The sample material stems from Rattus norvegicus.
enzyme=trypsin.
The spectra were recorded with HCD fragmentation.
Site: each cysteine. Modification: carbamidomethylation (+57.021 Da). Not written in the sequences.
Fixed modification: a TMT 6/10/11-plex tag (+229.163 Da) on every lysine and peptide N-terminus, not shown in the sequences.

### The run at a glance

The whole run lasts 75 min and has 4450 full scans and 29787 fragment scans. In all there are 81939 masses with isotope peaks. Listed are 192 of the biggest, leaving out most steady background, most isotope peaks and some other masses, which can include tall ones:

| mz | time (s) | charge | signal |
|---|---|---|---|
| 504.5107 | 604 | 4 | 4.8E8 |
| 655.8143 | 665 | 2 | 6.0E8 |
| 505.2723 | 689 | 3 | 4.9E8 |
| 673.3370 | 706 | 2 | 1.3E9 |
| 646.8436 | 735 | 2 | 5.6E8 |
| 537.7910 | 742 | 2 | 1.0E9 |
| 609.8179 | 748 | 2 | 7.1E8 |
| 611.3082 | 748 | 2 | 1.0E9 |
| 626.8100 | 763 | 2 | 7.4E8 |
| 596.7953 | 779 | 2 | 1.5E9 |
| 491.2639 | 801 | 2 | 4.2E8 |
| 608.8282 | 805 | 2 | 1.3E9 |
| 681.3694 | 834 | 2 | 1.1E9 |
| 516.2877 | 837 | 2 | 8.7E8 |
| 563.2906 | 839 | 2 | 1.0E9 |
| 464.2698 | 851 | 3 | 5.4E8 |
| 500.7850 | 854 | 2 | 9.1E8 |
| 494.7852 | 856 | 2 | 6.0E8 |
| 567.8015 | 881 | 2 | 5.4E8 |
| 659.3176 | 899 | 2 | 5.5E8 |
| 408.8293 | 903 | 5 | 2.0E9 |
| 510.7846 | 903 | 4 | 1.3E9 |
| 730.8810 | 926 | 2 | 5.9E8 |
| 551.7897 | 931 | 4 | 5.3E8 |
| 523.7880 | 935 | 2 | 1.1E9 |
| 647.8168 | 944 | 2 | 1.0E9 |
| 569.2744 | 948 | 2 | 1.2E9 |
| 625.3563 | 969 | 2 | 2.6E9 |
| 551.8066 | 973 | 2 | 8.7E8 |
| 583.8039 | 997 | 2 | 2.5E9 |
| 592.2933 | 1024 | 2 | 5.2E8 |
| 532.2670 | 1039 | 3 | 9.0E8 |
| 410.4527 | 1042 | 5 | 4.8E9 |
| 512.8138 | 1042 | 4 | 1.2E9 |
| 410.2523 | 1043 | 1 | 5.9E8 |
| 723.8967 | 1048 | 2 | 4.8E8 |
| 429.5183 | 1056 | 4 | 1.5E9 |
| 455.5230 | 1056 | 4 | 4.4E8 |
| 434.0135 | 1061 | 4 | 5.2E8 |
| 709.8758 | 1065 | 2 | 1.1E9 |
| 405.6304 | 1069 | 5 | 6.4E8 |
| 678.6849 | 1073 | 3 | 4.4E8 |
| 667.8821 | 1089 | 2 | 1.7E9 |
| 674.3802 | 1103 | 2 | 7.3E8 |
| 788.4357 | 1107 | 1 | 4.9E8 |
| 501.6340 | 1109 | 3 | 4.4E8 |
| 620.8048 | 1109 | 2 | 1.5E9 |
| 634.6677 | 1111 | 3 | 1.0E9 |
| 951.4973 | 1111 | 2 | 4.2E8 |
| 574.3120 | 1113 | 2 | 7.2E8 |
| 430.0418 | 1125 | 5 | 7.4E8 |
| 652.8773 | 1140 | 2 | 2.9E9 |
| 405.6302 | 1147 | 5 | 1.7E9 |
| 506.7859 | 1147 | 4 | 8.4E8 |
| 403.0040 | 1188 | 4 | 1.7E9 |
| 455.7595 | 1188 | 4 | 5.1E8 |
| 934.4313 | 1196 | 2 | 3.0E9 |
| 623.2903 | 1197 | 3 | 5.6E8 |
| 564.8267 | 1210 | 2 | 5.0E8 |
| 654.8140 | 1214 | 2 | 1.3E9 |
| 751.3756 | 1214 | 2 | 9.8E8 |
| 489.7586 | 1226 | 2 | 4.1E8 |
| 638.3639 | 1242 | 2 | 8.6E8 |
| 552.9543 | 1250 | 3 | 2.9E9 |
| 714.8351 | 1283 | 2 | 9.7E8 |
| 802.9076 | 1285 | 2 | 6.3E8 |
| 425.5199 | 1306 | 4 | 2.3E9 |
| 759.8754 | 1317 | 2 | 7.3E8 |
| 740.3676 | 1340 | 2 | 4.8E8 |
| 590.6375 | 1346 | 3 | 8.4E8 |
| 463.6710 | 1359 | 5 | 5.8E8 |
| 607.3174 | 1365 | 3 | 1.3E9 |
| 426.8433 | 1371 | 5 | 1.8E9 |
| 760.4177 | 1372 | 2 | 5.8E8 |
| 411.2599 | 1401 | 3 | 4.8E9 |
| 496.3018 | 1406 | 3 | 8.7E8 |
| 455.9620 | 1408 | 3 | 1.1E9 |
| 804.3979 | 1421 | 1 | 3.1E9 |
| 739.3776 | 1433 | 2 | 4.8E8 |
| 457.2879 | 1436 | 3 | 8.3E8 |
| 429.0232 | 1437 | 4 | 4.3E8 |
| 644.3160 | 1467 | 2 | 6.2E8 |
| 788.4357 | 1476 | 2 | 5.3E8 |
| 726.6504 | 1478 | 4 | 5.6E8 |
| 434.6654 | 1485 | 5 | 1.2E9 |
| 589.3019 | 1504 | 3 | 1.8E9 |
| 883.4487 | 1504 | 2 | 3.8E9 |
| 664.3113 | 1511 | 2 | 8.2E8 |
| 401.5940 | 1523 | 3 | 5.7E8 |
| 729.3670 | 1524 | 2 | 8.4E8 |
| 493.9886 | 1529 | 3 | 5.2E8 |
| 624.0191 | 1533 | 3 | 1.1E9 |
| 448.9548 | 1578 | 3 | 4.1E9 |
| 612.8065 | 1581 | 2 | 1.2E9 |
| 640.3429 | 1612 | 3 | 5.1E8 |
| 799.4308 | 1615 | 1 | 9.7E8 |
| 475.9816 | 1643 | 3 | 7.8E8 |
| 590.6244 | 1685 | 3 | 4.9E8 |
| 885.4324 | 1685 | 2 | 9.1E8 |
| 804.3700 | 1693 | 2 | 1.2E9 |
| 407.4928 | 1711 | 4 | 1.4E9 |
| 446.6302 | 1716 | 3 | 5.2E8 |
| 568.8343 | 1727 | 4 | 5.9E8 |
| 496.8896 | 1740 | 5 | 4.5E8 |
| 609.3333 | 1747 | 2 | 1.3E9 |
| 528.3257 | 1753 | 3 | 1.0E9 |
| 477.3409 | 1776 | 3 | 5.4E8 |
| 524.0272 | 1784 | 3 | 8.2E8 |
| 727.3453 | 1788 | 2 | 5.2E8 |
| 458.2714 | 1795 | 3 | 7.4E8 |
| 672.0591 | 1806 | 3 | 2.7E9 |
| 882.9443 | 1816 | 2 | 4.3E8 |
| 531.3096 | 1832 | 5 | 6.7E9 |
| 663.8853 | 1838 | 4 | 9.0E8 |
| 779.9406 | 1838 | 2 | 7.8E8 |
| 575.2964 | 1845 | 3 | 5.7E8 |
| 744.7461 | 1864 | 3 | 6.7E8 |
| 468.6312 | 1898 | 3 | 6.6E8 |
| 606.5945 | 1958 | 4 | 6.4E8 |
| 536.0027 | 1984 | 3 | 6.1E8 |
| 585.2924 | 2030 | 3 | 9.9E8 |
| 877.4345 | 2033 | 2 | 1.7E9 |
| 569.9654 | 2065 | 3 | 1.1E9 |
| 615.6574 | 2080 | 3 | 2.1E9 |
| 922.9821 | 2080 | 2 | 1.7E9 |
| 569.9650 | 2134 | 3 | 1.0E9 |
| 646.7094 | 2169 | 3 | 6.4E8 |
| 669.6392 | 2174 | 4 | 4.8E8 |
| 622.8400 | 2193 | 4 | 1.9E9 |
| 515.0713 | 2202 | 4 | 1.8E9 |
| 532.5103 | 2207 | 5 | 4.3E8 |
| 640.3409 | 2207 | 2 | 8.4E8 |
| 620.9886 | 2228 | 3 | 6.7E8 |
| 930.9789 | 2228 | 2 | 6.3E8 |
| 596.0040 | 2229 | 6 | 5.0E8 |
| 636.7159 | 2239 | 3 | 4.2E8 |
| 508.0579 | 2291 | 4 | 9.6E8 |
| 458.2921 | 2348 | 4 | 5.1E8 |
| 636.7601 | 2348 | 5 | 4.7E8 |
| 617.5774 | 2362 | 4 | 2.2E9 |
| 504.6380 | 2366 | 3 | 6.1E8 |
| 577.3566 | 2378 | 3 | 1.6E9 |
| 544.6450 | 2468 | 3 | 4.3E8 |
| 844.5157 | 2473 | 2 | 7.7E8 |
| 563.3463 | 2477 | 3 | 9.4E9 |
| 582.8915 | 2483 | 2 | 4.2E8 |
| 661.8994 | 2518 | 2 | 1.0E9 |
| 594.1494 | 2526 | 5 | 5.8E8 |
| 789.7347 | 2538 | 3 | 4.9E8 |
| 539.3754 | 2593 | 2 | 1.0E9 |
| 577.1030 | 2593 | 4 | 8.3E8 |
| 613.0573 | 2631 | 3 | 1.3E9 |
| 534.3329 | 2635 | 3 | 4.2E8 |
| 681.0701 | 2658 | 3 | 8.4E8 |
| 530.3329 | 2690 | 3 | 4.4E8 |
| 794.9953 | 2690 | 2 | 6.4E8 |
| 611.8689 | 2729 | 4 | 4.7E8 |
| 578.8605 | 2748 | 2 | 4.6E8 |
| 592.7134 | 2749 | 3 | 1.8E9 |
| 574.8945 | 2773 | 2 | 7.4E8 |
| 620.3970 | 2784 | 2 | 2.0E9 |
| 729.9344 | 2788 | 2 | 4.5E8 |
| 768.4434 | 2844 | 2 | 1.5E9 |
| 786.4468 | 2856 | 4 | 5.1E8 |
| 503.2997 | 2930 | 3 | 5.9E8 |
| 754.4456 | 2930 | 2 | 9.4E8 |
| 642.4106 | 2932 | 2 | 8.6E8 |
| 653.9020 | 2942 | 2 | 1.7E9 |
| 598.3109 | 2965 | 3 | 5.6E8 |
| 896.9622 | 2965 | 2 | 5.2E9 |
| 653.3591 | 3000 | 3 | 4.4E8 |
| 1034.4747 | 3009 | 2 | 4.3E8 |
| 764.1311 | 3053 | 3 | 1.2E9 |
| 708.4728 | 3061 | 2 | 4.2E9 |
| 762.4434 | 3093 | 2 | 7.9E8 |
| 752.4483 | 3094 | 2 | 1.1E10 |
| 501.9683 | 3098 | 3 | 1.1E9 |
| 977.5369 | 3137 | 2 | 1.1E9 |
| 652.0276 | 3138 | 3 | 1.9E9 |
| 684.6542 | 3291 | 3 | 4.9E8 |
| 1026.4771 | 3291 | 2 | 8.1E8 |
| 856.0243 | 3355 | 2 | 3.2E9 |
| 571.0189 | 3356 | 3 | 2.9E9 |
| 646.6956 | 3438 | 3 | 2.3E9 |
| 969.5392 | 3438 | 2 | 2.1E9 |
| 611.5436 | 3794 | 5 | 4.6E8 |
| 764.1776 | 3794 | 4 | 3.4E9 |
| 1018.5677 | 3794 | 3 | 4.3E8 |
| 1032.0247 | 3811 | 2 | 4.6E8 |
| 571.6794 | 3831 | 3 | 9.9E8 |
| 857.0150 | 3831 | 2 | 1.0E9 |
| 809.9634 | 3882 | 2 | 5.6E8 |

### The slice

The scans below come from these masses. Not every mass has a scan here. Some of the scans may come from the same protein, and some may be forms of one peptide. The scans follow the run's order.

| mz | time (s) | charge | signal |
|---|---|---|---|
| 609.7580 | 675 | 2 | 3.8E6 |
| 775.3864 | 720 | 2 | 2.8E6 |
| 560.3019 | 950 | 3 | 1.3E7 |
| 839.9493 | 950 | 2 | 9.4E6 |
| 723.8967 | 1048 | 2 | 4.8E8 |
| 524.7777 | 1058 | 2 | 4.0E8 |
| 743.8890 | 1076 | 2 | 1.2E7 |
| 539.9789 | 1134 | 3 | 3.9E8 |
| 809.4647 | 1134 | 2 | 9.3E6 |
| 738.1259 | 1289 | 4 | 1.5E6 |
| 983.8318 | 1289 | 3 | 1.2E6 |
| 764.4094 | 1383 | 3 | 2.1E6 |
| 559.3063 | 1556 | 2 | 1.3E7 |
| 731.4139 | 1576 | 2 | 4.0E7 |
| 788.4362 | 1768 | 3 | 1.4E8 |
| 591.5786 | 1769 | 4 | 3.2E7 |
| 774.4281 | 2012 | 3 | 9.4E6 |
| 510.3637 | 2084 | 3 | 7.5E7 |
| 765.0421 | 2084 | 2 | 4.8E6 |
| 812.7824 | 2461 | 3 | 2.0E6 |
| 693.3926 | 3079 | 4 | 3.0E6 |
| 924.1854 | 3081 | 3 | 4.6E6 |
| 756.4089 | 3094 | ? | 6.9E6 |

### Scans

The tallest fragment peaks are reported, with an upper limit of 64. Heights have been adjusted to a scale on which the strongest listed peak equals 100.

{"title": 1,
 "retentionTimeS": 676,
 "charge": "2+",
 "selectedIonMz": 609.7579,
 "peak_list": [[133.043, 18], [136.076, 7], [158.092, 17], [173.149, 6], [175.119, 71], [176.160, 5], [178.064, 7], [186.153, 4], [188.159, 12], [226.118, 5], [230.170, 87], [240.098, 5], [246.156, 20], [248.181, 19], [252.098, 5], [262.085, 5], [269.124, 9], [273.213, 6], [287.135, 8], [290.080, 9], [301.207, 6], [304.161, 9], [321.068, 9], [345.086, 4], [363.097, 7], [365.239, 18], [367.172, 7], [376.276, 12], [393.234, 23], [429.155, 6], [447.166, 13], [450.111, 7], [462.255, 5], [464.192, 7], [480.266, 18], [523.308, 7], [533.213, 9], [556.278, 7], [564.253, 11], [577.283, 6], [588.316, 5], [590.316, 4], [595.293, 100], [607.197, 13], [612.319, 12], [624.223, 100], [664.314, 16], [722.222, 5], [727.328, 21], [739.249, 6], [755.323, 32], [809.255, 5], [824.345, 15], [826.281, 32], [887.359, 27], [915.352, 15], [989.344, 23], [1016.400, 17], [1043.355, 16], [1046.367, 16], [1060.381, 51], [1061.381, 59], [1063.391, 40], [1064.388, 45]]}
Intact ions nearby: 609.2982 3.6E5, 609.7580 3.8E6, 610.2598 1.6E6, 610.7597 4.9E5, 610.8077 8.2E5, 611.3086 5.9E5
Top candidate: YSDCCER
Est. probability: 99%
Not ruled out: none found
Protein: Potassium voltage-gated channel subfamily A member 4 (Kcna4, P15385)
Identified fragments:
| m/z | ion |
|---|---|
| 595.293 | b3 |
| 624.223 | y4 |
| 230.170 | intact tag |
| 175.119 | y1 |
| 755.323 | b4 |
| 826.281 | y6 |
| 887.359 | a5 |
| 393.234 | b1 |
| 727.328 | a4 |
| 133.043 | immonium C(cam) |
| 480.266 | b2 |
| 365.239 | a1 |
| 158.092 | y1-NH3 |
| 915.352 | b5 |
| 447.166 | y3-NH3 |
| 607.197 | y4-NH3 |
| 290.080 | CE internal |
| 304.161 | y2 |
| 321.068 | CC internal |
| 287.135 | y2-NH3 |
| 136.076 | immonium Y |
| 464.192 | y3 |
| 450.111 | CCE internal |
| 363.097 | SDC internal |
| 739.249 | y5 |
| 577.283 | b3-H2O |
| 462.255 | b2-H2O |
| 262.085 | CE-CO internal |
| 722.222 | y5-NH3 |
| 809.255 | y6-NH3 |
| 345.086 | SDC-H2O internal |

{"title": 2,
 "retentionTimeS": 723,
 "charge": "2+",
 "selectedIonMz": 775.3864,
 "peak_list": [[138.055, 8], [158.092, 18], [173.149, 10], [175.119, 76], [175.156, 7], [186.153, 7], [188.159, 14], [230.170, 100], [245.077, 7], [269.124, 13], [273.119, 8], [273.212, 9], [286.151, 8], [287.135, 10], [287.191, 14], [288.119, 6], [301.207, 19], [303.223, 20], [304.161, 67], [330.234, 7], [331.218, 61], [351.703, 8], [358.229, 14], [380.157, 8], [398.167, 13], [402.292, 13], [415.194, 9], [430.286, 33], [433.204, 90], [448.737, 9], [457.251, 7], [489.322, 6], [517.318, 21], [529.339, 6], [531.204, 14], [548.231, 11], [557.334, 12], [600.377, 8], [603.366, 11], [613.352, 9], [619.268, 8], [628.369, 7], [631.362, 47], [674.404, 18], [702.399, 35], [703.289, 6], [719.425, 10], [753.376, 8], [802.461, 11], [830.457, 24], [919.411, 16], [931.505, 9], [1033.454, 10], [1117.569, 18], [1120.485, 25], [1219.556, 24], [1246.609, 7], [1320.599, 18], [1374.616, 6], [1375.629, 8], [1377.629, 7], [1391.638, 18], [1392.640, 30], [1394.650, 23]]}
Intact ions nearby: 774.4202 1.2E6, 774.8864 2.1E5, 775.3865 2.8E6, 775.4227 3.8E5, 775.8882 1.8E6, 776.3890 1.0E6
Top candidate: TVSNAQTADEER
Est. probability: 99%
Not ruled out: none found
Protein: Melanin-concentrating hormone receptor 1 (Mchr1, P97639)
Identified fragments:
| m/z | ion |
|---|---|
| 230.170 | intact tag |
| 433.204 | y3 |
| 175.119 | y1 |
| 304.161 | y2 |
| 331.218 | b1 |
| 631.362 | b4 |
| 702.399 | b5 |
| 430.286 | b2 |
| 1120.485 | y10 |
| 1219.556 | y11 |
| 830.457 | b6 |
| 517.318 | b3 |
| 303.223 | a1 |
| 1117.569 | b9 |
| 158.092 | y1-NH3 |
| 674.404 | a5 |
| 919.411 | y8 |
| 531.204 | y4-NH3 |
| 402.292 | a2 |
| 603.366 | a4 |
| 548.231 | y4 |
| 802.461 | a6 |
| 1033.454 | y9 |
| 287.135 | y2-NH3 |
| 415.194 | y3-H2O |
| 613.352 | b4-H2O |
| 931.505 | b7 |
| 619.268 | y5 |
| 286.151 | y2-H2O |
| 273.119 | SNA internal |
| 245.077 | DE internal |
| 1246.609 | b10 |
| 489.322 | a3 |
| 288.119 | TAD internal |
| 703.289 | y6-NH3 |

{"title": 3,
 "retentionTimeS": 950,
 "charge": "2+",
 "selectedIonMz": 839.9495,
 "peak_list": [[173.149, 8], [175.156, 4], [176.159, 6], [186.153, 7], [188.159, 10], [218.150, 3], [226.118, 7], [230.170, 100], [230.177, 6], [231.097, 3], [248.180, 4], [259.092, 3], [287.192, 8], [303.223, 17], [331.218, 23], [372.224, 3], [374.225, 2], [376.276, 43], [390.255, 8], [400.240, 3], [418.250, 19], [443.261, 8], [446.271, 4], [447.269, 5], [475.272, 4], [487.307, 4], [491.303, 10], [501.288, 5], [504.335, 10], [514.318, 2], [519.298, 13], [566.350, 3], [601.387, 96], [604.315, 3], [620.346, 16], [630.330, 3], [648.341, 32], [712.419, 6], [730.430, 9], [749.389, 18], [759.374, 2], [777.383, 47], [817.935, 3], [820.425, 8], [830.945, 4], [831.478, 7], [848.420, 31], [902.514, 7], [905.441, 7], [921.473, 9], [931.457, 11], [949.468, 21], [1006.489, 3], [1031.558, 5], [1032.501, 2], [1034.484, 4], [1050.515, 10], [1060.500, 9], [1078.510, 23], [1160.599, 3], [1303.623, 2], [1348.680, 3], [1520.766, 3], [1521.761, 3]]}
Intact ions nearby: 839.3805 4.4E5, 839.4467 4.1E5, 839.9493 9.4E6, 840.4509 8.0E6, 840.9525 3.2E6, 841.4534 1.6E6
Top candidate: TSTEEATEPQK
Est. probability: 99%
Not ruled out: none found
Protein: Microtubule-associated protein 1A (Map1a, P34926)
Identified fragments:
| m/z | ion |
|---|---|
| 230.170 | intact tag |
| 601.387 | y3 |
| 777.383 | b5 |
| 376.276 | y1 |
| 648.341 | b4 |
| 848.420 | b6 |
| 1078.510 | b8 |
| 331.218 | b1 |
| 949.468 | b7 |
| 418.250 | b2 |
| 749.389 | a5 |
| 303.223 | a1 |
| 620.346 | a4 |
| 519.298 | b3 |
| 931.457 | b7-H2O |
| 504.335 | y2 |
| 491.303 | a3 |
| 1050.515 | a8 |
| 1060.500 | b8-H2O |
| 730.430 | y4 |
| 921.473 | a7 |
| 820.425 | a6 |
| 390.255 | a2 |
| 831.478 | y5 |
| 226.118 | PQ internal |
| 902.514 | y6 |
| 712.419 | y4-H2O |
| 1031.558 | y7 |
| 501.288 | b3-H2O |
| 830.945 | p-H2O++ |
| 487.307 | y2-NH3 |
| 231.097 | TE internal |
| 400.240 | b2-H2O |
| 630.330 | b4-H2O |
| 1348.680 | y10 |
| 1160.599 | y8 |
| 259.092 | EE internal |
| 1303.623 | b10 |
| 759.374 | b5-H2O |

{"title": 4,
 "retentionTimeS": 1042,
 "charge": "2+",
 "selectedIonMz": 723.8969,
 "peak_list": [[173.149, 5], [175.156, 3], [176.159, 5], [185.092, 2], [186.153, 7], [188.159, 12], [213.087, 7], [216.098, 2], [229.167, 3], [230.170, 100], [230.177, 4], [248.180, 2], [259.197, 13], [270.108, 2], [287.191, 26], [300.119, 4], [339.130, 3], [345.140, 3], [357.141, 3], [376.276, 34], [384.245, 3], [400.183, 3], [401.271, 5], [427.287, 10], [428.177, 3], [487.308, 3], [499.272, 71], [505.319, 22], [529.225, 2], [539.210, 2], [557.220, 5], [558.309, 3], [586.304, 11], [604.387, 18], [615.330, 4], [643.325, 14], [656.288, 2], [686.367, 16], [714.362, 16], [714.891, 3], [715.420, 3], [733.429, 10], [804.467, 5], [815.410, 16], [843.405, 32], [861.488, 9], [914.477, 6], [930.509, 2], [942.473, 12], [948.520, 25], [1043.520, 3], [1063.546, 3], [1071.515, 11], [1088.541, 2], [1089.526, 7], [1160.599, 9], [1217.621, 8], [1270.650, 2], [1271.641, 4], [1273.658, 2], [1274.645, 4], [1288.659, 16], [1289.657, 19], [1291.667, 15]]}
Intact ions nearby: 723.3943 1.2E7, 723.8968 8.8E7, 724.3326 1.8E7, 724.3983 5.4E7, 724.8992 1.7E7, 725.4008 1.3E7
Top candidate: GPDSGAEVEK
Est. probability: 99%
Not ruled out: none found
Protein: Microtubule-associated protein 1A (Map1a, P34926)
Identified fragments:
| m/z | ion |
|---|---|
| 230.170 | intact tag |
| 499.272 | b3 |
| 376.276 | y1 |
| 843.405 | b7 |
| 287.191 | b1 |
| 948.520 | y7 |
| 505.319 | y2 |
| 604.387 | y3 |
| 714.362 | b6 |
| 815.410 | a7 |
| 686.367 | a6 |
| 643.325 | b5 |
| 259.197 | a1 |
| 942.473 | b8 |
| 1071.515 | b9 |
| 586.304 | b4 |
| 733.429 | y4 |
| 1160.599 | y9 |
| 861.488 | y6 |
| 213.087 | PD internal |
| 914.477 | a8 |
| 804.467 | y5 |
| 557.220 | PDSGAE internal |
| 615.330 | a5 |
| 300.119 | PDS internal |
| 1043.520 | a9 |
| 714.891 | p-H2O++ |
| 428.177 | PDSGA internal |
| 345.140 | SGAE internal |
| 357.141 | PDSG internal |
| 558.309 | a4 |
| 487.308 | y2-H2O |
| 384.245 | b2 |
| 1063.546 | y8 |
| 715.420 | y4-H2O |
| 930.509 | y7-H2O |
| 185.092 | PD-CO internal |
| 216.098 | SGA internal |

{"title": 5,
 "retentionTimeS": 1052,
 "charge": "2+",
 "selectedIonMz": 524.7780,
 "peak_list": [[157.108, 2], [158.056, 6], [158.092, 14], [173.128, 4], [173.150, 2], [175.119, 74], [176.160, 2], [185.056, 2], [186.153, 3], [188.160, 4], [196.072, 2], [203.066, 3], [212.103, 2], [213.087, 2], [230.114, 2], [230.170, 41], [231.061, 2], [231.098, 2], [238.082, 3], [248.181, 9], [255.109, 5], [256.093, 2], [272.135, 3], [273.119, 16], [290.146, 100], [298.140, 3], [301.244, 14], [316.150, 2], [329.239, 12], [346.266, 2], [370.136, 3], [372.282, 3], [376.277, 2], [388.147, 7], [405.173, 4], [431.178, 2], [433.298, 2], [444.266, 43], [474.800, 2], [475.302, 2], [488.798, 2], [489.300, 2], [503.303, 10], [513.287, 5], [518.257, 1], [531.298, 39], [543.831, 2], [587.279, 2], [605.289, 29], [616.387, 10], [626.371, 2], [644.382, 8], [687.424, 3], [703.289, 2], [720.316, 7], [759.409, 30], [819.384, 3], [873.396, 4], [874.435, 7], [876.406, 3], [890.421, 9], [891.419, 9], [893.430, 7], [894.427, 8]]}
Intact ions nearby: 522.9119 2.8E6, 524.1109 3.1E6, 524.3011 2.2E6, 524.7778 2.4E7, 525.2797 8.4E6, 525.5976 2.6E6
Top candidate: VDSIDDR
Est. probability: 99%
Not ruled out: none found
Protein: Spectrin beta chain (Sptbn1, A6JQC5)
Identified fragments:
| m/z | ion |
|---|---|
| 290.146 | y2 |
| 175.119 | y1 |
| 444.266 | b2 |
| 230.170 | intact tag |
| 531.298 | b3 |
| 759.409 | b5 |
| 605.289 | y5 |
| 273.119 | y2-NH3 |
| 301.244 | a1 |
| 158.092 | y1-NH3 |
| 329.239 | b1 |
| 503.303 | a3 |
| 616.387 | a4 |
| 644.382 | b4 |
| 720.316 | y6 |
| 388.147 | y3-NH3 |
| 874.435 | b6 |
| 513.287 | b3-H2O |
| 405.173 | y3 |
| 298.140 | DSI-H2O internal |
| 203.066 | DS internal |
| 272.135 | y2-H2O |
| 587.279 | y5-H2O |
| 185.056 | DS-H2O internal |
| 231.061 | DD internal |
| 626.371 | b4-H2O |
| 316.150 | DSI internal |
| 157.108 | y1-H2O |
| 703.289 | y6-NH3 |
| 431.178 | DSID internal |
| 518.257 | y4 |

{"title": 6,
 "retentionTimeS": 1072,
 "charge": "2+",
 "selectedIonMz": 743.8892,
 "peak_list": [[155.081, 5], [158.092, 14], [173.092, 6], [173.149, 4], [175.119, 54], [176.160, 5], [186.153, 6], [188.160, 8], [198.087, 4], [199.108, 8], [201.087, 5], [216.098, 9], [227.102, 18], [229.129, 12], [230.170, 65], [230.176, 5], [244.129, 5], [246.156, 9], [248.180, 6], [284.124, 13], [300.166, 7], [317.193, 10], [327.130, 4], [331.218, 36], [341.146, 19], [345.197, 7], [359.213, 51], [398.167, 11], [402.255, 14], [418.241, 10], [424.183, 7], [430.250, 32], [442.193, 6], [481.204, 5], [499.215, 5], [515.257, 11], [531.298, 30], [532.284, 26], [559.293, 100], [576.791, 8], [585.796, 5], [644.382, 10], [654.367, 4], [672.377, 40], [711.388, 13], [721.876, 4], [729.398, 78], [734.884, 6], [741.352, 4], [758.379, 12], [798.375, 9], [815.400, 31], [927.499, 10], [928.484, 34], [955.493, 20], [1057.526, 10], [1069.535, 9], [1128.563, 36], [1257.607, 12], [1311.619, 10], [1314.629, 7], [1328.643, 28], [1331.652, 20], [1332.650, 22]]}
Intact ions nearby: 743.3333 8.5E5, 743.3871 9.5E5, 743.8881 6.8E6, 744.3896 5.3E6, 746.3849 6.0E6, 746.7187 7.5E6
Top candidate: EAELGPENTAAR
Est. probability: 99%
Not ruled out: none found
Protein: Microtubule-associated protein 1A (Map1a, P34926)
Identified fragments:
| m/z | ion |
|---|---|
| 559.293 | b3 |
| 729.398 | b5 |
| 230.170 | intact tag |
| 175.119 | y1 |
| 359.213 | b1 |
| 672.377 | b4 |
| 331.218 | a1 |
| 1128.563 | y11 |
| 928.484 | y9 |
| 430.250 | b2 |
| 815.400 | y8 |
| 531.298 | a3 |
| 532.284 | y5 |
| 955.493 | b7 |
| 341.146 | PEN internal |
| 227.102 | PE internal |
| 402.255 | a2 |
| 158.092 | y1-NH3 |
| 711.388 | b5-H2O |
| 284.124 | GPE internal |
| 758.379 | y7 |
| 229.129 | y2-NH3 |
| 515.257 | y5-NH3 |
| 398.167 | GPEN internal |
| 927.499 | a7 |
| 317.193 | y3 |
| 644.382 | a4 |
| 1057.526 | y10 |
| 418.241 | y4 |
| 1069.535 | b8 |
| 216.098 | NT internal |
| 798.375 | y8-NH3 |
| 246.156 | y2 |
| 199.108 | PE-CO internal |
| 300.166 | y3-NH3 |
| 734.884 | p-H2O++ |
| 173.092 | TA internal |
| 442.193 | PENT internal |
| 155.081 | GP internal |
| 244.129 | TAA internal |
| 201.087 | AE internal |
| 198.087 | NT-H2O internal |
| 654.367 | b4-H2O |
| 741.352 | y7-NH3 |

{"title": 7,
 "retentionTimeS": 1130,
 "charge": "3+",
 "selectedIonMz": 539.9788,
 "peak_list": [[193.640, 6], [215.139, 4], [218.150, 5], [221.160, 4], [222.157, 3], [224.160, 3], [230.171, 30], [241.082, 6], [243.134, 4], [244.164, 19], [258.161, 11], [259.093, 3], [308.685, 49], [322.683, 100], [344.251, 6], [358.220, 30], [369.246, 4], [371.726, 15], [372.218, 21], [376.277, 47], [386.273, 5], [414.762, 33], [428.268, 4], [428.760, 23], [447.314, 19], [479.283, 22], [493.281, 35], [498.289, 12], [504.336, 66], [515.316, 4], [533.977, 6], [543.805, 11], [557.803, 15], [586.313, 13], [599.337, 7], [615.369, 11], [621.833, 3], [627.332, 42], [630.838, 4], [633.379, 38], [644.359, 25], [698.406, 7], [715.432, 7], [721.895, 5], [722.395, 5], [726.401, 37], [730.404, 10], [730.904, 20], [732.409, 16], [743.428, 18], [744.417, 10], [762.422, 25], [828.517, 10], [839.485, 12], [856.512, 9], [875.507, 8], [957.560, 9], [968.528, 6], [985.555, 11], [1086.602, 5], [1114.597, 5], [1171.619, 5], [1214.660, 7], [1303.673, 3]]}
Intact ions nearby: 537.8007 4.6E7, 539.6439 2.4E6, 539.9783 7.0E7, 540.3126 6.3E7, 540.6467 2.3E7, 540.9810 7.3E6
Top candidate: REEVLEEGAK
Est. probability: 99%
Not ruled out: none found
Protein: Microtubule-associated protein 1A (Map1a, P34926)
Identified fragments:
| m/z | ion |
|---|---|
| 322.683 | b3++ |
| 504.336 | y3 |
| 376.277 | y1 |
| 627.332 | b3-NH3 |
| 633.379 | y4 |
| 726.401 | b4-NH3 |
| 493.281 | b6++ |
| 230.171 | intact tag |
| 762.422 | y5 |
| 644.359 | b3 |
| 428.760 | b5++ |
| 372.218 | b4++ |
| 447.314 | y2 |
| 743.428 | b4 |
| 557.803 | b7++ |
| 586.313 | b8++ |
| 839.485 | b5-NH3 |
| 498.289 | b2-NH3 |
| 615.369 | y4-H2O |
| 543.805 | y8-NH3++ |
| 985.555 | b6 |
| 258.161 | b2++ |
| 744.417 | y5-H2O |
| 828.517 | a5 |
| 856.512 | b5 |
| 957.560 | a6 |
| 875.507 | y6 |
| 715.432 | a4 |
| 1214.660 | y9-H2O |
| 533.977 | p-H2O+++ |
| 968.528 | b6-NH3 |
| 241.082 | EE-H2O internal |
| 193.640 | b1++ |
| 1086.602 | a7 |
| 386.273 | b1 |
| 1171.619 | b8 |
| 1114.597 | b7 |
| 243.134 | LE internal |
| 515.316 | b2 |
| 215.139 | LE-CO internal |
| 621.833 | b9++ |
| 224.160 | y2++ |
| 259.093 | EE internal |

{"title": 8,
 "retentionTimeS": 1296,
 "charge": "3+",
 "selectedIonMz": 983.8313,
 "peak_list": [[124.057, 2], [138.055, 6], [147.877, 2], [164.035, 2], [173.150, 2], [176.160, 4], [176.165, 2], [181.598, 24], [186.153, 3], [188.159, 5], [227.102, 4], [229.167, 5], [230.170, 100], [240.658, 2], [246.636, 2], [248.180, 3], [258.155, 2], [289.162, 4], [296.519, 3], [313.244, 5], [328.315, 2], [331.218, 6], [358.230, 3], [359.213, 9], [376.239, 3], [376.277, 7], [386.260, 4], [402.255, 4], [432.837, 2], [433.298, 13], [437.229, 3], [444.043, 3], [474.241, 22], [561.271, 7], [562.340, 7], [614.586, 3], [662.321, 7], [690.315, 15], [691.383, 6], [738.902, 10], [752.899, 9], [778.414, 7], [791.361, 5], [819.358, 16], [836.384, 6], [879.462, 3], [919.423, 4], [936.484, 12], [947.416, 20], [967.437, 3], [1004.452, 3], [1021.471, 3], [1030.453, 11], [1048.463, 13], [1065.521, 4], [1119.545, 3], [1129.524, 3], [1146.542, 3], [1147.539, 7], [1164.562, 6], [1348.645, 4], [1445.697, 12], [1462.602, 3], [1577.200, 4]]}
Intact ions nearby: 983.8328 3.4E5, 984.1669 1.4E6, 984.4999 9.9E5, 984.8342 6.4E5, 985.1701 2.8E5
Top candidate: EDSEEQTVKPGPEEGTSEEGK
Est. probability: 99%
Not ruled out: none found
Protein: Microtubule-associated protein 1A (Map1a, P34926)
Identified fragments:
| m/z | ion |
|---|---|
| 230.170 | intact tag |
| 474.241 | b2 |
| 947.416 | b6 |
| 819.358 | b5 |
| 690.315 | b4 |
| 433.298 | y2 |
| 1048.463 | b7 |
| 936.484 | y7 |
| 1445.697 | y12 |
| 1030.453 | b7-H2O |
| 359.213 | b1 |
| 752.899 | b9++ |
| 562.340 | y3 |
| 778.414 | y5 |
| 376.277 | y1 |
| 662.321 | a4 |
| 561.271 | b3 |
| 1147.539 | b8 |
| 331.218 | a1 |
| 691.383 | y4 |
| 791.361 | a5 |
| 1348.645 | y11 |
| 227.102 | PE internal |
| 919.423 | a6 |
| 1065.521 | y8 |
| 879.462 | y6 |
| 1129.524 | b8-H2O |

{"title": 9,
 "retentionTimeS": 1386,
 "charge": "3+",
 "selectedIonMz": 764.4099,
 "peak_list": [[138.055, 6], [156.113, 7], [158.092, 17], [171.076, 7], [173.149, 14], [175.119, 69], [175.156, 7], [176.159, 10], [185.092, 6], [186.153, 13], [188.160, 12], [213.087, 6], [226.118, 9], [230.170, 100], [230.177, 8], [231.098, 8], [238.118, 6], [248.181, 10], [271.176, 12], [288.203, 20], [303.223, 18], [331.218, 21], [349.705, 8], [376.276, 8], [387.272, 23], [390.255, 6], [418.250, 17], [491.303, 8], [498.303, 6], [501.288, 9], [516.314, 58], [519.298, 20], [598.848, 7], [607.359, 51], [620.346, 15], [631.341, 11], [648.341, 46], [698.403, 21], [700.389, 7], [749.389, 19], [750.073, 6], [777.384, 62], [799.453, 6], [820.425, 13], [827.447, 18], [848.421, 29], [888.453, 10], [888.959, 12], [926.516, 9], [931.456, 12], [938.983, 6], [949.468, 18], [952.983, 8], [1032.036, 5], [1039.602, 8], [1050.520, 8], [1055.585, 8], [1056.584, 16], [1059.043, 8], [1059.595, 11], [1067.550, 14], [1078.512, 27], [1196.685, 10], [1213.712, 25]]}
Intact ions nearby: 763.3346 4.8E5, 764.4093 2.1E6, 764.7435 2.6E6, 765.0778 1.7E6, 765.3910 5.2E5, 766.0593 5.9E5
Relative to scan 3, this peptide measures about 612.32 Da heavier. The peaks in common include that scan's b1, b2, b3, b4, b5, b6, b7 and b8. Moved by the same mass: that scan's y3 to 1213.712 (y8 here).
Top candidate: TSTEEATEPQKDEVLR
Est. probability: 99%
Not ruled out: none found
Protein: Microtubule-associated protein 1A (Map1a, P34926)
Identified fragments:
| m/z | ion |
|---|---|
| 230.170 | intact tag |
| 175.119 | y1 |
| 777.384 | b5 |
| 516.314 | y4 |
| 607.359 | y8++ |
| 648.341 | b4 |
| 848.421 | b6 |
| 1078.512 | b8 |
| 1213.712 | y8 |
| 387.272 | y3 |
| 331.218 | b1 |
| 698.403 | PQKD internal |
| 288.203 | y2 |
| 519.298 | b3 |
| 749.389 | a5 |
| 949.468 | b7 |
| 303.223 | a1 |
| 827.447 | PQKDE internal |
| 158.092 | y1-NH3 |
| 418.250 | b2 |
| 620.346 | a4 |
| 820.425 | a6 |
| 271.176 | y2-NH3 |
| 888.959 | b12++ isotope |
| 931.456 | b7-H2O |
| 631.341 | y5 |
| 1196.685 | y8-NH3 |
| 888.453 | b12++ |
| 926.516 | PQKDEV internal |
| 226.118 | PQ internal |
| 501.288 | b3-H2O |
| 491.303 | a3 |
| 952.983 | b13++ |
| 231.098 | TE internal |
| 1050.520 | a8 |
| 598.848 | y8-NH3++ |
| 213.087 | TE-H2O internal |
| 498.303 | y4-H2O |
| 390.255 | a2 |

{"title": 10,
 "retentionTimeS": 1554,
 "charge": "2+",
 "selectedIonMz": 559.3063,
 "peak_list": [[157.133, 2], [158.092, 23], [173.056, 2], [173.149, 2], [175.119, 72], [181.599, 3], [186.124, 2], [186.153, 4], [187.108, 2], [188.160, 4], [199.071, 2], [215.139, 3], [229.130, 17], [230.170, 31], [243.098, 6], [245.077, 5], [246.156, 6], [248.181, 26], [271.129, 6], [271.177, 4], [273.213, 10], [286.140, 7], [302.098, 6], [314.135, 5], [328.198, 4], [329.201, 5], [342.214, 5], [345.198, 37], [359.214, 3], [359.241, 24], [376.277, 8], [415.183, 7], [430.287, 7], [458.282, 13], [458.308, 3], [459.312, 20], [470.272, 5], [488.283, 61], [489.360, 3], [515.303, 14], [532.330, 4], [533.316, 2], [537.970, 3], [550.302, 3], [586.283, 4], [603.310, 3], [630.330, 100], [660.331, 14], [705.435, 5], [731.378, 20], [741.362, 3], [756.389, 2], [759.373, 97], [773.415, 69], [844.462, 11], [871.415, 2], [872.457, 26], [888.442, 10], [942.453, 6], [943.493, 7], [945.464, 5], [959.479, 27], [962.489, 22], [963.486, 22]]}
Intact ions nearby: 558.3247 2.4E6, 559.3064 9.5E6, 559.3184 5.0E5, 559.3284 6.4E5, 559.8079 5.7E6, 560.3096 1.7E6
Top candidate: DLGDELAR
Est. probability: 99%
Not ruled out: none found
Protein: Protein misato homolog 1 (Msto1, A6J6B0)
Identified fragments:
| m/z | ion |
|---|---|
| 630.330 | b4 |
| 759.373 | b5 |
| 175.119 | y1 |
| 773.415 | y7 |
| 488.283 | y4 |
| 345.198 | b1 |
| 230.170 | intact tag |
| 872.457 | b6 |
| 359.241 | y3 |
| 158.092 | y1-NH3 |
| 731.378 | a5 |
| 229.130 | y2-NH3 |
| 515.303 | b3 |
| 660.331 | y6 |
| 458.282 | b2 |
| 844.462 | a6 |
| 415.183 | LGDE internal |
| 943.493 | b7 |
| 430.287 | a2 |
| 286.140 | LGD internal |
| 246.156 | y2 |
| 302.098 | GDE internal |
| 470.272 | y4-H2O |
| 342.214 | y3-NH3 |
| 245.077 | DE internal |
| 586.283 | y5-NH3 |
| 603.310 | y5 |
| 550.302 | p-H2O++ |
| 741.362 | b5-H2O |
| 173.056 | GD internal |
| 756.389 | y7-NH3 |

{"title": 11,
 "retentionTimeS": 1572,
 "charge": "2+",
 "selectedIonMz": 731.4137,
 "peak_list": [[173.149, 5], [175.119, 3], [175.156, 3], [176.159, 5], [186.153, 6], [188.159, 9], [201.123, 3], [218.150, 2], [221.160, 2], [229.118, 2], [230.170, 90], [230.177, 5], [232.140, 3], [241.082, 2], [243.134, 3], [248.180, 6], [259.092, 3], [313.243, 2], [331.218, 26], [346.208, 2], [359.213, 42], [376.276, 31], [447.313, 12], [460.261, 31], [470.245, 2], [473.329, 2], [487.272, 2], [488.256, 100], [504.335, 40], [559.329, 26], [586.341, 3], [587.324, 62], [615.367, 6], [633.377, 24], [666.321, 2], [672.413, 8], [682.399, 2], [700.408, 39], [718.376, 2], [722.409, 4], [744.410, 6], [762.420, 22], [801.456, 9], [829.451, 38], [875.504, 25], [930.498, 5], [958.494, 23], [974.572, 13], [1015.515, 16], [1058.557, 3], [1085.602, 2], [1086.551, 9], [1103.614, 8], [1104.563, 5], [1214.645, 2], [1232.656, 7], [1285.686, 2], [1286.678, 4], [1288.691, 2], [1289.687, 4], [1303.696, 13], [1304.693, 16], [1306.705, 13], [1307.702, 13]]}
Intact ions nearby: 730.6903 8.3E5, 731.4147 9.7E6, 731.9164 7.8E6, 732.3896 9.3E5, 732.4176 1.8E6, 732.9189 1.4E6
Compared with scan 7, the neutral mass is about 156.10 Da lighter. Recurring here: that scan's y1, y2, y3, y4, y5 and y6. Moved by the same mass: scan 7's b2 to 359.213 (b1 here), b3 to 488.256 (b2 here), b4 to 587.324 (b3 here), b5 to 700.408 (b4 here), b6 to 829.451 (b5 here).
Top candidate: EEVLEEGAK
Est. probability: 99%
Not ruled out: none found
Protein: Microtubule-associated protein 1A (Map1a, P34926)
Identified fragments:
| m/z | ion |
|---|---|
| 488.256 | b2 |
| 230.170 | intact tag |
| 587.324 | b3 |
| 359.213 | b1 |
| 504.335 | y3 |
| 700.408 | b4 |
| 829.451 | b5 |
| 376.276 | y1 |
| 460.261 | a2 |
| 331.218 | a1 |
| 559.329 | a3 |
| 875.504 | y6 |
| 633.377 | y4 |
| 958.494 | b6 |
| 762.420 | y5 |
| 1015.515 | b7 |
| 974.572 | y7 |
| 447.313 | y2 |
| 801.456 | a5 |
| 1086.551 | b8 |
| 1103.614 | y8 |
| 672.413 | a4 |
| 615.367 | y4-H2O |
| 744.410 | y5-H2O |
| 930.498 | a6 |
| 722.409 | p-H2O++ |
| 201.123 | EV-CO internal |
| 243.134 | LE internal |
| 259.092 | EE internal |
| 1058.557 | a8 |
| 229.118 | EV internal |
| 1085.602 | y8-H2O |
| 470.245 | b2-H2O |
| 241.082 | EE-H2O internal |
| 682.399 | b4-H2O |

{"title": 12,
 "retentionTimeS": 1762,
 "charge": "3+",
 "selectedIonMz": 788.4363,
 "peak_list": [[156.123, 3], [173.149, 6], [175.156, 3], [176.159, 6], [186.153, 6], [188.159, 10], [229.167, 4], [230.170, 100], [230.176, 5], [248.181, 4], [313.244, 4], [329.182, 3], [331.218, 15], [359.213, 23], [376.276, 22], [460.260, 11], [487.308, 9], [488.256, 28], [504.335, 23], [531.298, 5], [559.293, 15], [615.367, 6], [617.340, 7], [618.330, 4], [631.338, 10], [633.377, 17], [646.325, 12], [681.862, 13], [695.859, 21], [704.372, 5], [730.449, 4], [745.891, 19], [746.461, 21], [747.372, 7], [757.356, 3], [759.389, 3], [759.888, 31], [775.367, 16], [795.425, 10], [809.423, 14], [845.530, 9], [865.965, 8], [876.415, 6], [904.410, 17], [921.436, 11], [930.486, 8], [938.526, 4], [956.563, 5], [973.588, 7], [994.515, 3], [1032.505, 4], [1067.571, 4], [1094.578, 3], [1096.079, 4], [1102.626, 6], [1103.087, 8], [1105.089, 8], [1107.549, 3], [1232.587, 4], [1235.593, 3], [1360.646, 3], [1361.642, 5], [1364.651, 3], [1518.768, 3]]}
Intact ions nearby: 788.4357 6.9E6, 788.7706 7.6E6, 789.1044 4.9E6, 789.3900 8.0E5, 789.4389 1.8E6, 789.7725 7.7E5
Top candidate: EEASEEKEQVLEQK
Est. probability: 99%
Not ruled out: none found
Protein: Microtubule-associated protein 1A (Map1a, P34926)
Identified fragments:
| m/z | ion |
|---|---|
| 230.170 | intact tag |
| 759.888 | b9++ |
| 488.256 | b2 |
| 504.335 | y2 |
| 359.213 | b1 |
| 376.276 | y1 |
| 695.859 | b8++ |
| 746.461 | y4 |
| 904.410 | b6 |
| 633.377 | y3 |
| 775.367 | b5 |
| 331.218 | a1 |
| 559.293 | b3 |
| 809.423 | b10++ |
| 646.325 | b4 |
| 460.260 | a2 |
| 631.338 | b7++ |
| 845.530 | y5 |
| 487.308 | y2-NH3 |
| 930.486 | b12++ |
| 865.965 | b11++ |
| 747.372 | a5 |
| 973.588 | y6 |
| 1102.626 | y7 |
| 876.415 | a6 |
| 615.367 | y3-H2O |
| 956.563 | y6-NH3 |
| 531.298 | a3 |
| 730.449 | y8++ |
| 618.330 | a4 |
| 938.526 | y12++ |
| 1518.768 | b9 |
| 757.356 | b5-H2O |
| 994.515 | b13++ |

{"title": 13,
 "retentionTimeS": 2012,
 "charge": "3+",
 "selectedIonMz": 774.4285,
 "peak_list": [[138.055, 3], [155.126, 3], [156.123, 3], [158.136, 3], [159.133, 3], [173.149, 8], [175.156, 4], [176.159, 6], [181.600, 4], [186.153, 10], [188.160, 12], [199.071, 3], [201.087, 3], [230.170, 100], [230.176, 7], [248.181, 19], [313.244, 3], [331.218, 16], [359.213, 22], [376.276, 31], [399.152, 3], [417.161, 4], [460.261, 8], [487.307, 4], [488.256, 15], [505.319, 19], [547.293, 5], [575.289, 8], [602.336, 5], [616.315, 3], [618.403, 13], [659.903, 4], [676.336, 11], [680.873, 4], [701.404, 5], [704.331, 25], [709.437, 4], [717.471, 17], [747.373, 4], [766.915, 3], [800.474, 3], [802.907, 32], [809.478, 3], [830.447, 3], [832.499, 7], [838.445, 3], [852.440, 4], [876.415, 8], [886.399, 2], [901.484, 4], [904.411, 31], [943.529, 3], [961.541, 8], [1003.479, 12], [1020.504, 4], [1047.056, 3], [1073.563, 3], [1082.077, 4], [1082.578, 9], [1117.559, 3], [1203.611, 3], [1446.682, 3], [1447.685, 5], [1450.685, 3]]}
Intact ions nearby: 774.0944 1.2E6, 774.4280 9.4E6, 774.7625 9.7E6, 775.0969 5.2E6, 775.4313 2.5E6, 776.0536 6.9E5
Top candidate: EESEAEVKEDVIEK
Est. probability: 99%
Not ruled out: none found
Protein: Microtubule-associated protein 1A (Map1a, P34926)
Identified fragments:
| m/z | ion |
|---|---|
| 230.170 | intact tag |
| 802.907 | b10++ |
| 904.411 | b6 |
| 376.276 | y1 |
| 704.331 | b4 |
| 359.213 | b1 |
| 505.319 | y2 |
| 717.471 | y4 |
| 331.218 | a1 |
| 488.256 | b2 |
| 618.403 | y3 |
| 1003.479 | b7 |
| 676.336 | a4 |
| 460.261 | a2 |
| 575.289 | b3 |
| 961.541 | y6 |
| 876.415 | a6 |
| 832.499 | y5 |
| 602.336 | KED internal |
| 547.293 | a3 |
| 701.404 | VKED internal |
| 680.873 | b8++ |
| 487.307 | y2-H2O |
| 709.437 | y8++ |
| 852.440 | b11++ |
| 659.903 | y7++ |
| 417.161 | ESEA internal |
| 809.478 | y10++ |
| 943.529 | y6-H2O |
| 201.087 | EA internal |
| 800.474 | y10-H2O++ |
| 886.399 | b6-H2O |

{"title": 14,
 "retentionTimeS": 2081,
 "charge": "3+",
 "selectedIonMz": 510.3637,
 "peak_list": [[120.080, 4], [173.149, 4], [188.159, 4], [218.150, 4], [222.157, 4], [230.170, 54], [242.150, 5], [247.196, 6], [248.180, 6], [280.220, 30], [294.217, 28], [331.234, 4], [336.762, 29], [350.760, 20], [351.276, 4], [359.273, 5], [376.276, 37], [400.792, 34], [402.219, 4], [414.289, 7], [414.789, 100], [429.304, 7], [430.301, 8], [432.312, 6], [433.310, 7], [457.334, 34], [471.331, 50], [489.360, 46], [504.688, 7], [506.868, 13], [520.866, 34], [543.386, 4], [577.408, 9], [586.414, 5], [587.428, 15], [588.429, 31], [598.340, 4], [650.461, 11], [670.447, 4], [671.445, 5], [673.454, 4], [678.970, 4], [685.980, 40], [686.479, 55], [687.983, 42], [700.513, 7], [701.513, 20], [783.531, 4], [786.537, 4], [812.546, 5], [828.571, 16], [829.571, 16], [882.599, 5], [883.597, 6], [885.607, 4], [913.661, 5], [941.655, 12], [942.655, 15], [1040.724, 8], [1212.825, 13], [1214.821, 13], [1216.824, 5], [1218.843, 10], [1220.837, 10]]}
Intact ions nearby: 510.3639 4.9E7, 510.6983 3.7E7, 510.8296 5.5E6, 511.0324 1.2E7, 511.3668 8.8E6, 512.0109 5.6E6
Top candidate: KIQLVLK
Est. probability: 99%
Not ruled out: none found
Protein: Heat shock 70 kDa protein 4L (Hspa4l, F7F2F3)
Identified fragments:
| m/z | ion |
|---|---|
| 414.789 | b3++ |
| 230.170 | intact tag |
| 471.331 | b4++ |
| 489.360 | y2 |
| 376.276 | y1 |
| 520.866 | b5++ |
| 588.429 | y3 |
| 294.217 | b1++ |
| 701.513 | y4 |
| 350.760 | b2++ |
| 829.571 | y5 |
| 828.571 | b3 |
| 942.655 | y6 |
| 587.428 | b1 |
| 941.655 | b4 |
| 577.408 | b6++ |
| 1040.724 | b5 |
| 504.688 | p-NH3+++ |
| 700.513 | b2 |
| 913.661 | a4 |
| 242.150 | IQ internal |
| 812.546 | y5-NH3 |

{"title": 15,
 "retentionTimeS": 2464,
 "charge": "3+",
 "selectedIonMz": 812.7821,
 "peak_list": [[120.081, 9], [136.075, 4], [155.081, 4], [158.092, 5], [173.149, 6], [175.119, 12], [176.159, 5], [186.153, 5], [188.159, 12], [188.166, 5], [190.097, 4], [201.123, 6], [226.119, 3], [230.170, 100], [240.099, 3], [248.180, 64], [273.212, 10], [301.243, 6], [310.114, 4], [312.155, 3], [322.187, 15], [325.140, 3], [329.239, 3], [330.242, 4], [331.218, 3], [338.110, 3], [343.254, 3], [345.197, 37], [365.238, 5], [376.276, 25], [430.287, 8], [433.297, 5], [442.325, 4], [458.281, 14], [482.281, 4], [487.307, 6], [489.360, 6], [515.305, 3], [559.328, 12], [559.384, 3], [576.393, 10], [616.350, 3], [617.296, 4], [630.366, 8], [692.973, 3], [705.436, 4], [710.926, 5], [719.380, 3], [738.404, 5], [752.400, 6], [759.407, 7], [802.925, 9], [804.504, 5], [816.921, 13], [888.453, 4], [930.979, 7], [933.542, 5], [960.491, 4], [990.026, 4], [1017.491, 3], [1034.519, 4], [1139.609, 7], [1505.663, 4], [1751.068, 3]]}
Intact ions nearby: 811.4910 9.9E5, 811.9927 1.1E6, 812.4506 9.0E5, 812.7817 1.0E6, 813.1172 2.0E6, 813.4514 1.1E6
Top candidate: DITAEEEKEEVESLK
Est. probability: 99%
Not ruled out: none found
Protein: Pantothenate kinase 2 (Pank2, F1LT70)
Identified fragments:
| m/z | ion |
|---|---|
| 230.170 | intact tag |
| 345.197 | b1 |
| 376.276 | y1 |
| 458.281 | b2 |
| 816.921 | b10++ |
| 559.328 | b3 |
| 576.393 | y3 |
| 430.287 | a2 |
| 630.366 | b4 |
| 759.407 | b5 |
| 930.979 | b12++ |
| 489.360 | y2 |
| 752.400 | b9++ |
| 933.542 | y6 |
| 804.504 | y5 |
| 888.453 | b6 |
| 705.436 | y4 |
| 990.026 | y13++ |
| 616.350 | EEK internal |
| 1017.491 | b7 |

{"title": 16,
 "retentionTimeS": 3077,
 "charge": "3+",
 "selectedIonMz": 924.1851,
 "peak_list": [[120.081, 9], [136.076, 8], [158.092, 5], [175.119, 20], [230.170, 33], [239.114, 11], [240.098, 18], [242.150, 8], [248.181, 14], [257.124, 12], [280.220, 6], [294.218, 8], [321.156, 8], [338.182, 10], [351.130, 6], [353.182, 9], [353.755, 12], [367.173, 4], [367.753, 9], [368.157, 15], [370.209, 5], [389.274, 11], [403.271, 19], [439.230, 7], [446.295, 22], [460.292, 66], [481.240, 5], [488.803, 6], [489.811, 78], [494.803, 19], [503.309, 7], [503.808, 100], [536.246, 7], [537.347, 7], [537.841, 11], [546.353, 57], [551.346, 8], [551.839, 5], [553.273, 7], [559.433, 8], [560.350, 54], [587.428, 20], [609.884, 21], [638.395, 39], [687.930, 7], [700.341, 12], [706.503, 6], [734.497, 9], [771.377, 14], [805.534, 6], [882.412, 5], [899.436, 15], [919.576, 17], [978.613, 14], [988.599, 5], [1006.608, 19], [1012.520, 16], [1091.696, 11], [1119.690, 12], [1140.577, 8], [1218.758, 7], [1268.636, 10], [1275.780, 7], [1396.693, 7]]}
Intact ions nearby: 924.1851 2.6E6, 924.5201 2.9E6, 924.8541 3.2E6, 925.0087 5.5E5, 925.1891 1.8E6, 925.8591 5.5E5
Top candidate: KFANSLVGVQQQLQAFNTYR
Est. probability: 99%
Not ruled out: none found
Protein: Spectrin beta chain (Sptbn1, A6JQC5)
Identified fragments:
| m/z | ion |
|---|---|
| 503.808 | b5++ |
| 460.292 | b4++ |
| 560.350 | b6++ |
| 638.395 | b8++ |
| 230.170 | intact tag |
| 609.884 | b7++ |
| 587.428 | b1 |
| 175.119 | y1 |
| 403.271 | b3++ |
| 494.803 | b5-H2O++ |
| 1006.608 | b5 |
| 919.576 | b4 |
| 1012.520 | y8 |
| 899.436 | y7 |
| 771.377 | y6 |
| 978.613 | a5 |
| 1119.690 | b6 |
| 257.124 | QQ internal |
| 700.341 | y5 |
| 1091.696 | a6 |
| 338.182 | y2 |
| 1268.636 | y10 |
| 120.081 | immonium F |
| 734.497 | b2 |
| 367.753 | b2++ |
| 321.156 | y2-NH3 |
| 559.433 | a1 |
| 294.218 | b1++ |
| 1140.577 | y9 |
| 136.076 | immonium Y |
| 551.346 | b6-H2O++ |
| 242.150 | QL internal |
| 687.930 | b9++ |
| 439.230 | y3 |
| 1218.758 | b7 |
| 1275.780 | b8 |
| 553.273 | y4 |
| 536.246 | y4-NH3 |
| 1396.693 | y11 |
| 706.503 | a2 |
| 805.534 | b3 |
| 882.412 | y7-NH3 |
| 158.092 | y1-NH3 |
| 988.599 | b5-H2O |
| 370.209 | QQL internal |
| 551.839 | b6-NH3++ |

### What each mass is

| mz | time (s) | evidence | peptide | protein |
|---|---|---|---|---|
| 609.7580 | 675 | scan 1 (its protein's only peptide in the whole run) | YSDCCER | Kcna4 (rests on one peptide) |
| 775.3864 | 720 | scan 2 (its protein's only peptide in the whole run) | TVSNAQTADEER | Mchr1 (rests on one peptide) |
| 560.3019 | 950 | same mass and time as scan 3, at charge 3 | TSTEEATEPQK | Map1a |
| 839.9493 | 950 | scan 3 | TSTEEATEPQK | Map1a |
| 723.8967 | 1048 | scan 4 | GPDSGAEVEK | Map1a |
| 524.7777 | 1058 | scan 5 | VDSIDDR | Sptbn1 |
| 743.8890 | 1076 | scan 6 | EAELGPENTAAR | Map1a |
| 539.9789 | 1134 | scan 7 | REEVLEEGAK | Map1a |
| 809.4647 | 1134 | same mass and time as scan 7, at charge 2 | REEVLEEGAK | Map1a |
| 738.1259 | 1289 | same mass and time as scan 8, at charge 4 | EDSEEQTVKPGPEEGTSEEGK | Map1a |
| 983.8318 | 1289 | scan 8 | EDSEEQTVKPGPEEGTSEEGK | Map1a |
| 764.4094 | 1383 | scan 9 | TSTEEATEPQKDEVLR | Map1a |
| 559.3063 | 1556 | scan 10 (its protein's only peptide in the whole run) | DLGDELAR | Msto1 (rests on one peptide) |
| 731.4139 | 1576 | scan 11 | EEVLEEGAK | Map1a |
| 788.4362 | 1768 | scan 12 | EEASEEKEQVLEQK | Map1a |
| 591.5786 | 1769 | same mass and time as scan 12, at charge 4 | EEASEEKEQVLEQK | Map1a |
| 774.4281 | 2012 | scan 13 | EESEAEVKEDVIEK | Map1a |
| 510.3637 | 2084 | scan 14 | KIQLVLK | Hspa4l |
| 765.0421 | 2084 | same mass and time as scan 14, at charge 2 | KIQLVLK | Hspa4l |
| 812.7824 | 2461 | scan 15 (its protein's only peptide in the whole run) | DITAEEEKEEVESLK | Pank2 (rests on one peptide) |
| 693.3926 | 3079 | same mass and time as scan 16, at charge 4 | KFANSLVGVQQQLQAFNTYR | Sptbn1 |
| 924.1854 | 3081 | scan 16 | KFANSLVGVQQQLQAFNTYR | Sptbn1 |
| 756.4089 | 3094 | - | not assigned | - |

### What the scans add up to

- Scans 3, 4, 6, 7, 8, 9, 11, 12 and 13: 9 peptides of Microtubule-associated protein 1A (Map1a, P34926). These scans cover residues 337-346, 608-617, 629-654, 1035-1055, 1112-1127 and 1501-1514 of its 2774 residues.
- Scans 5 and 16: 2 peptides of Spectrin beta chain (Sptbn1, A6JQC5). These scans cover residues 329-348 and 1250-1256 of its 2363 residues.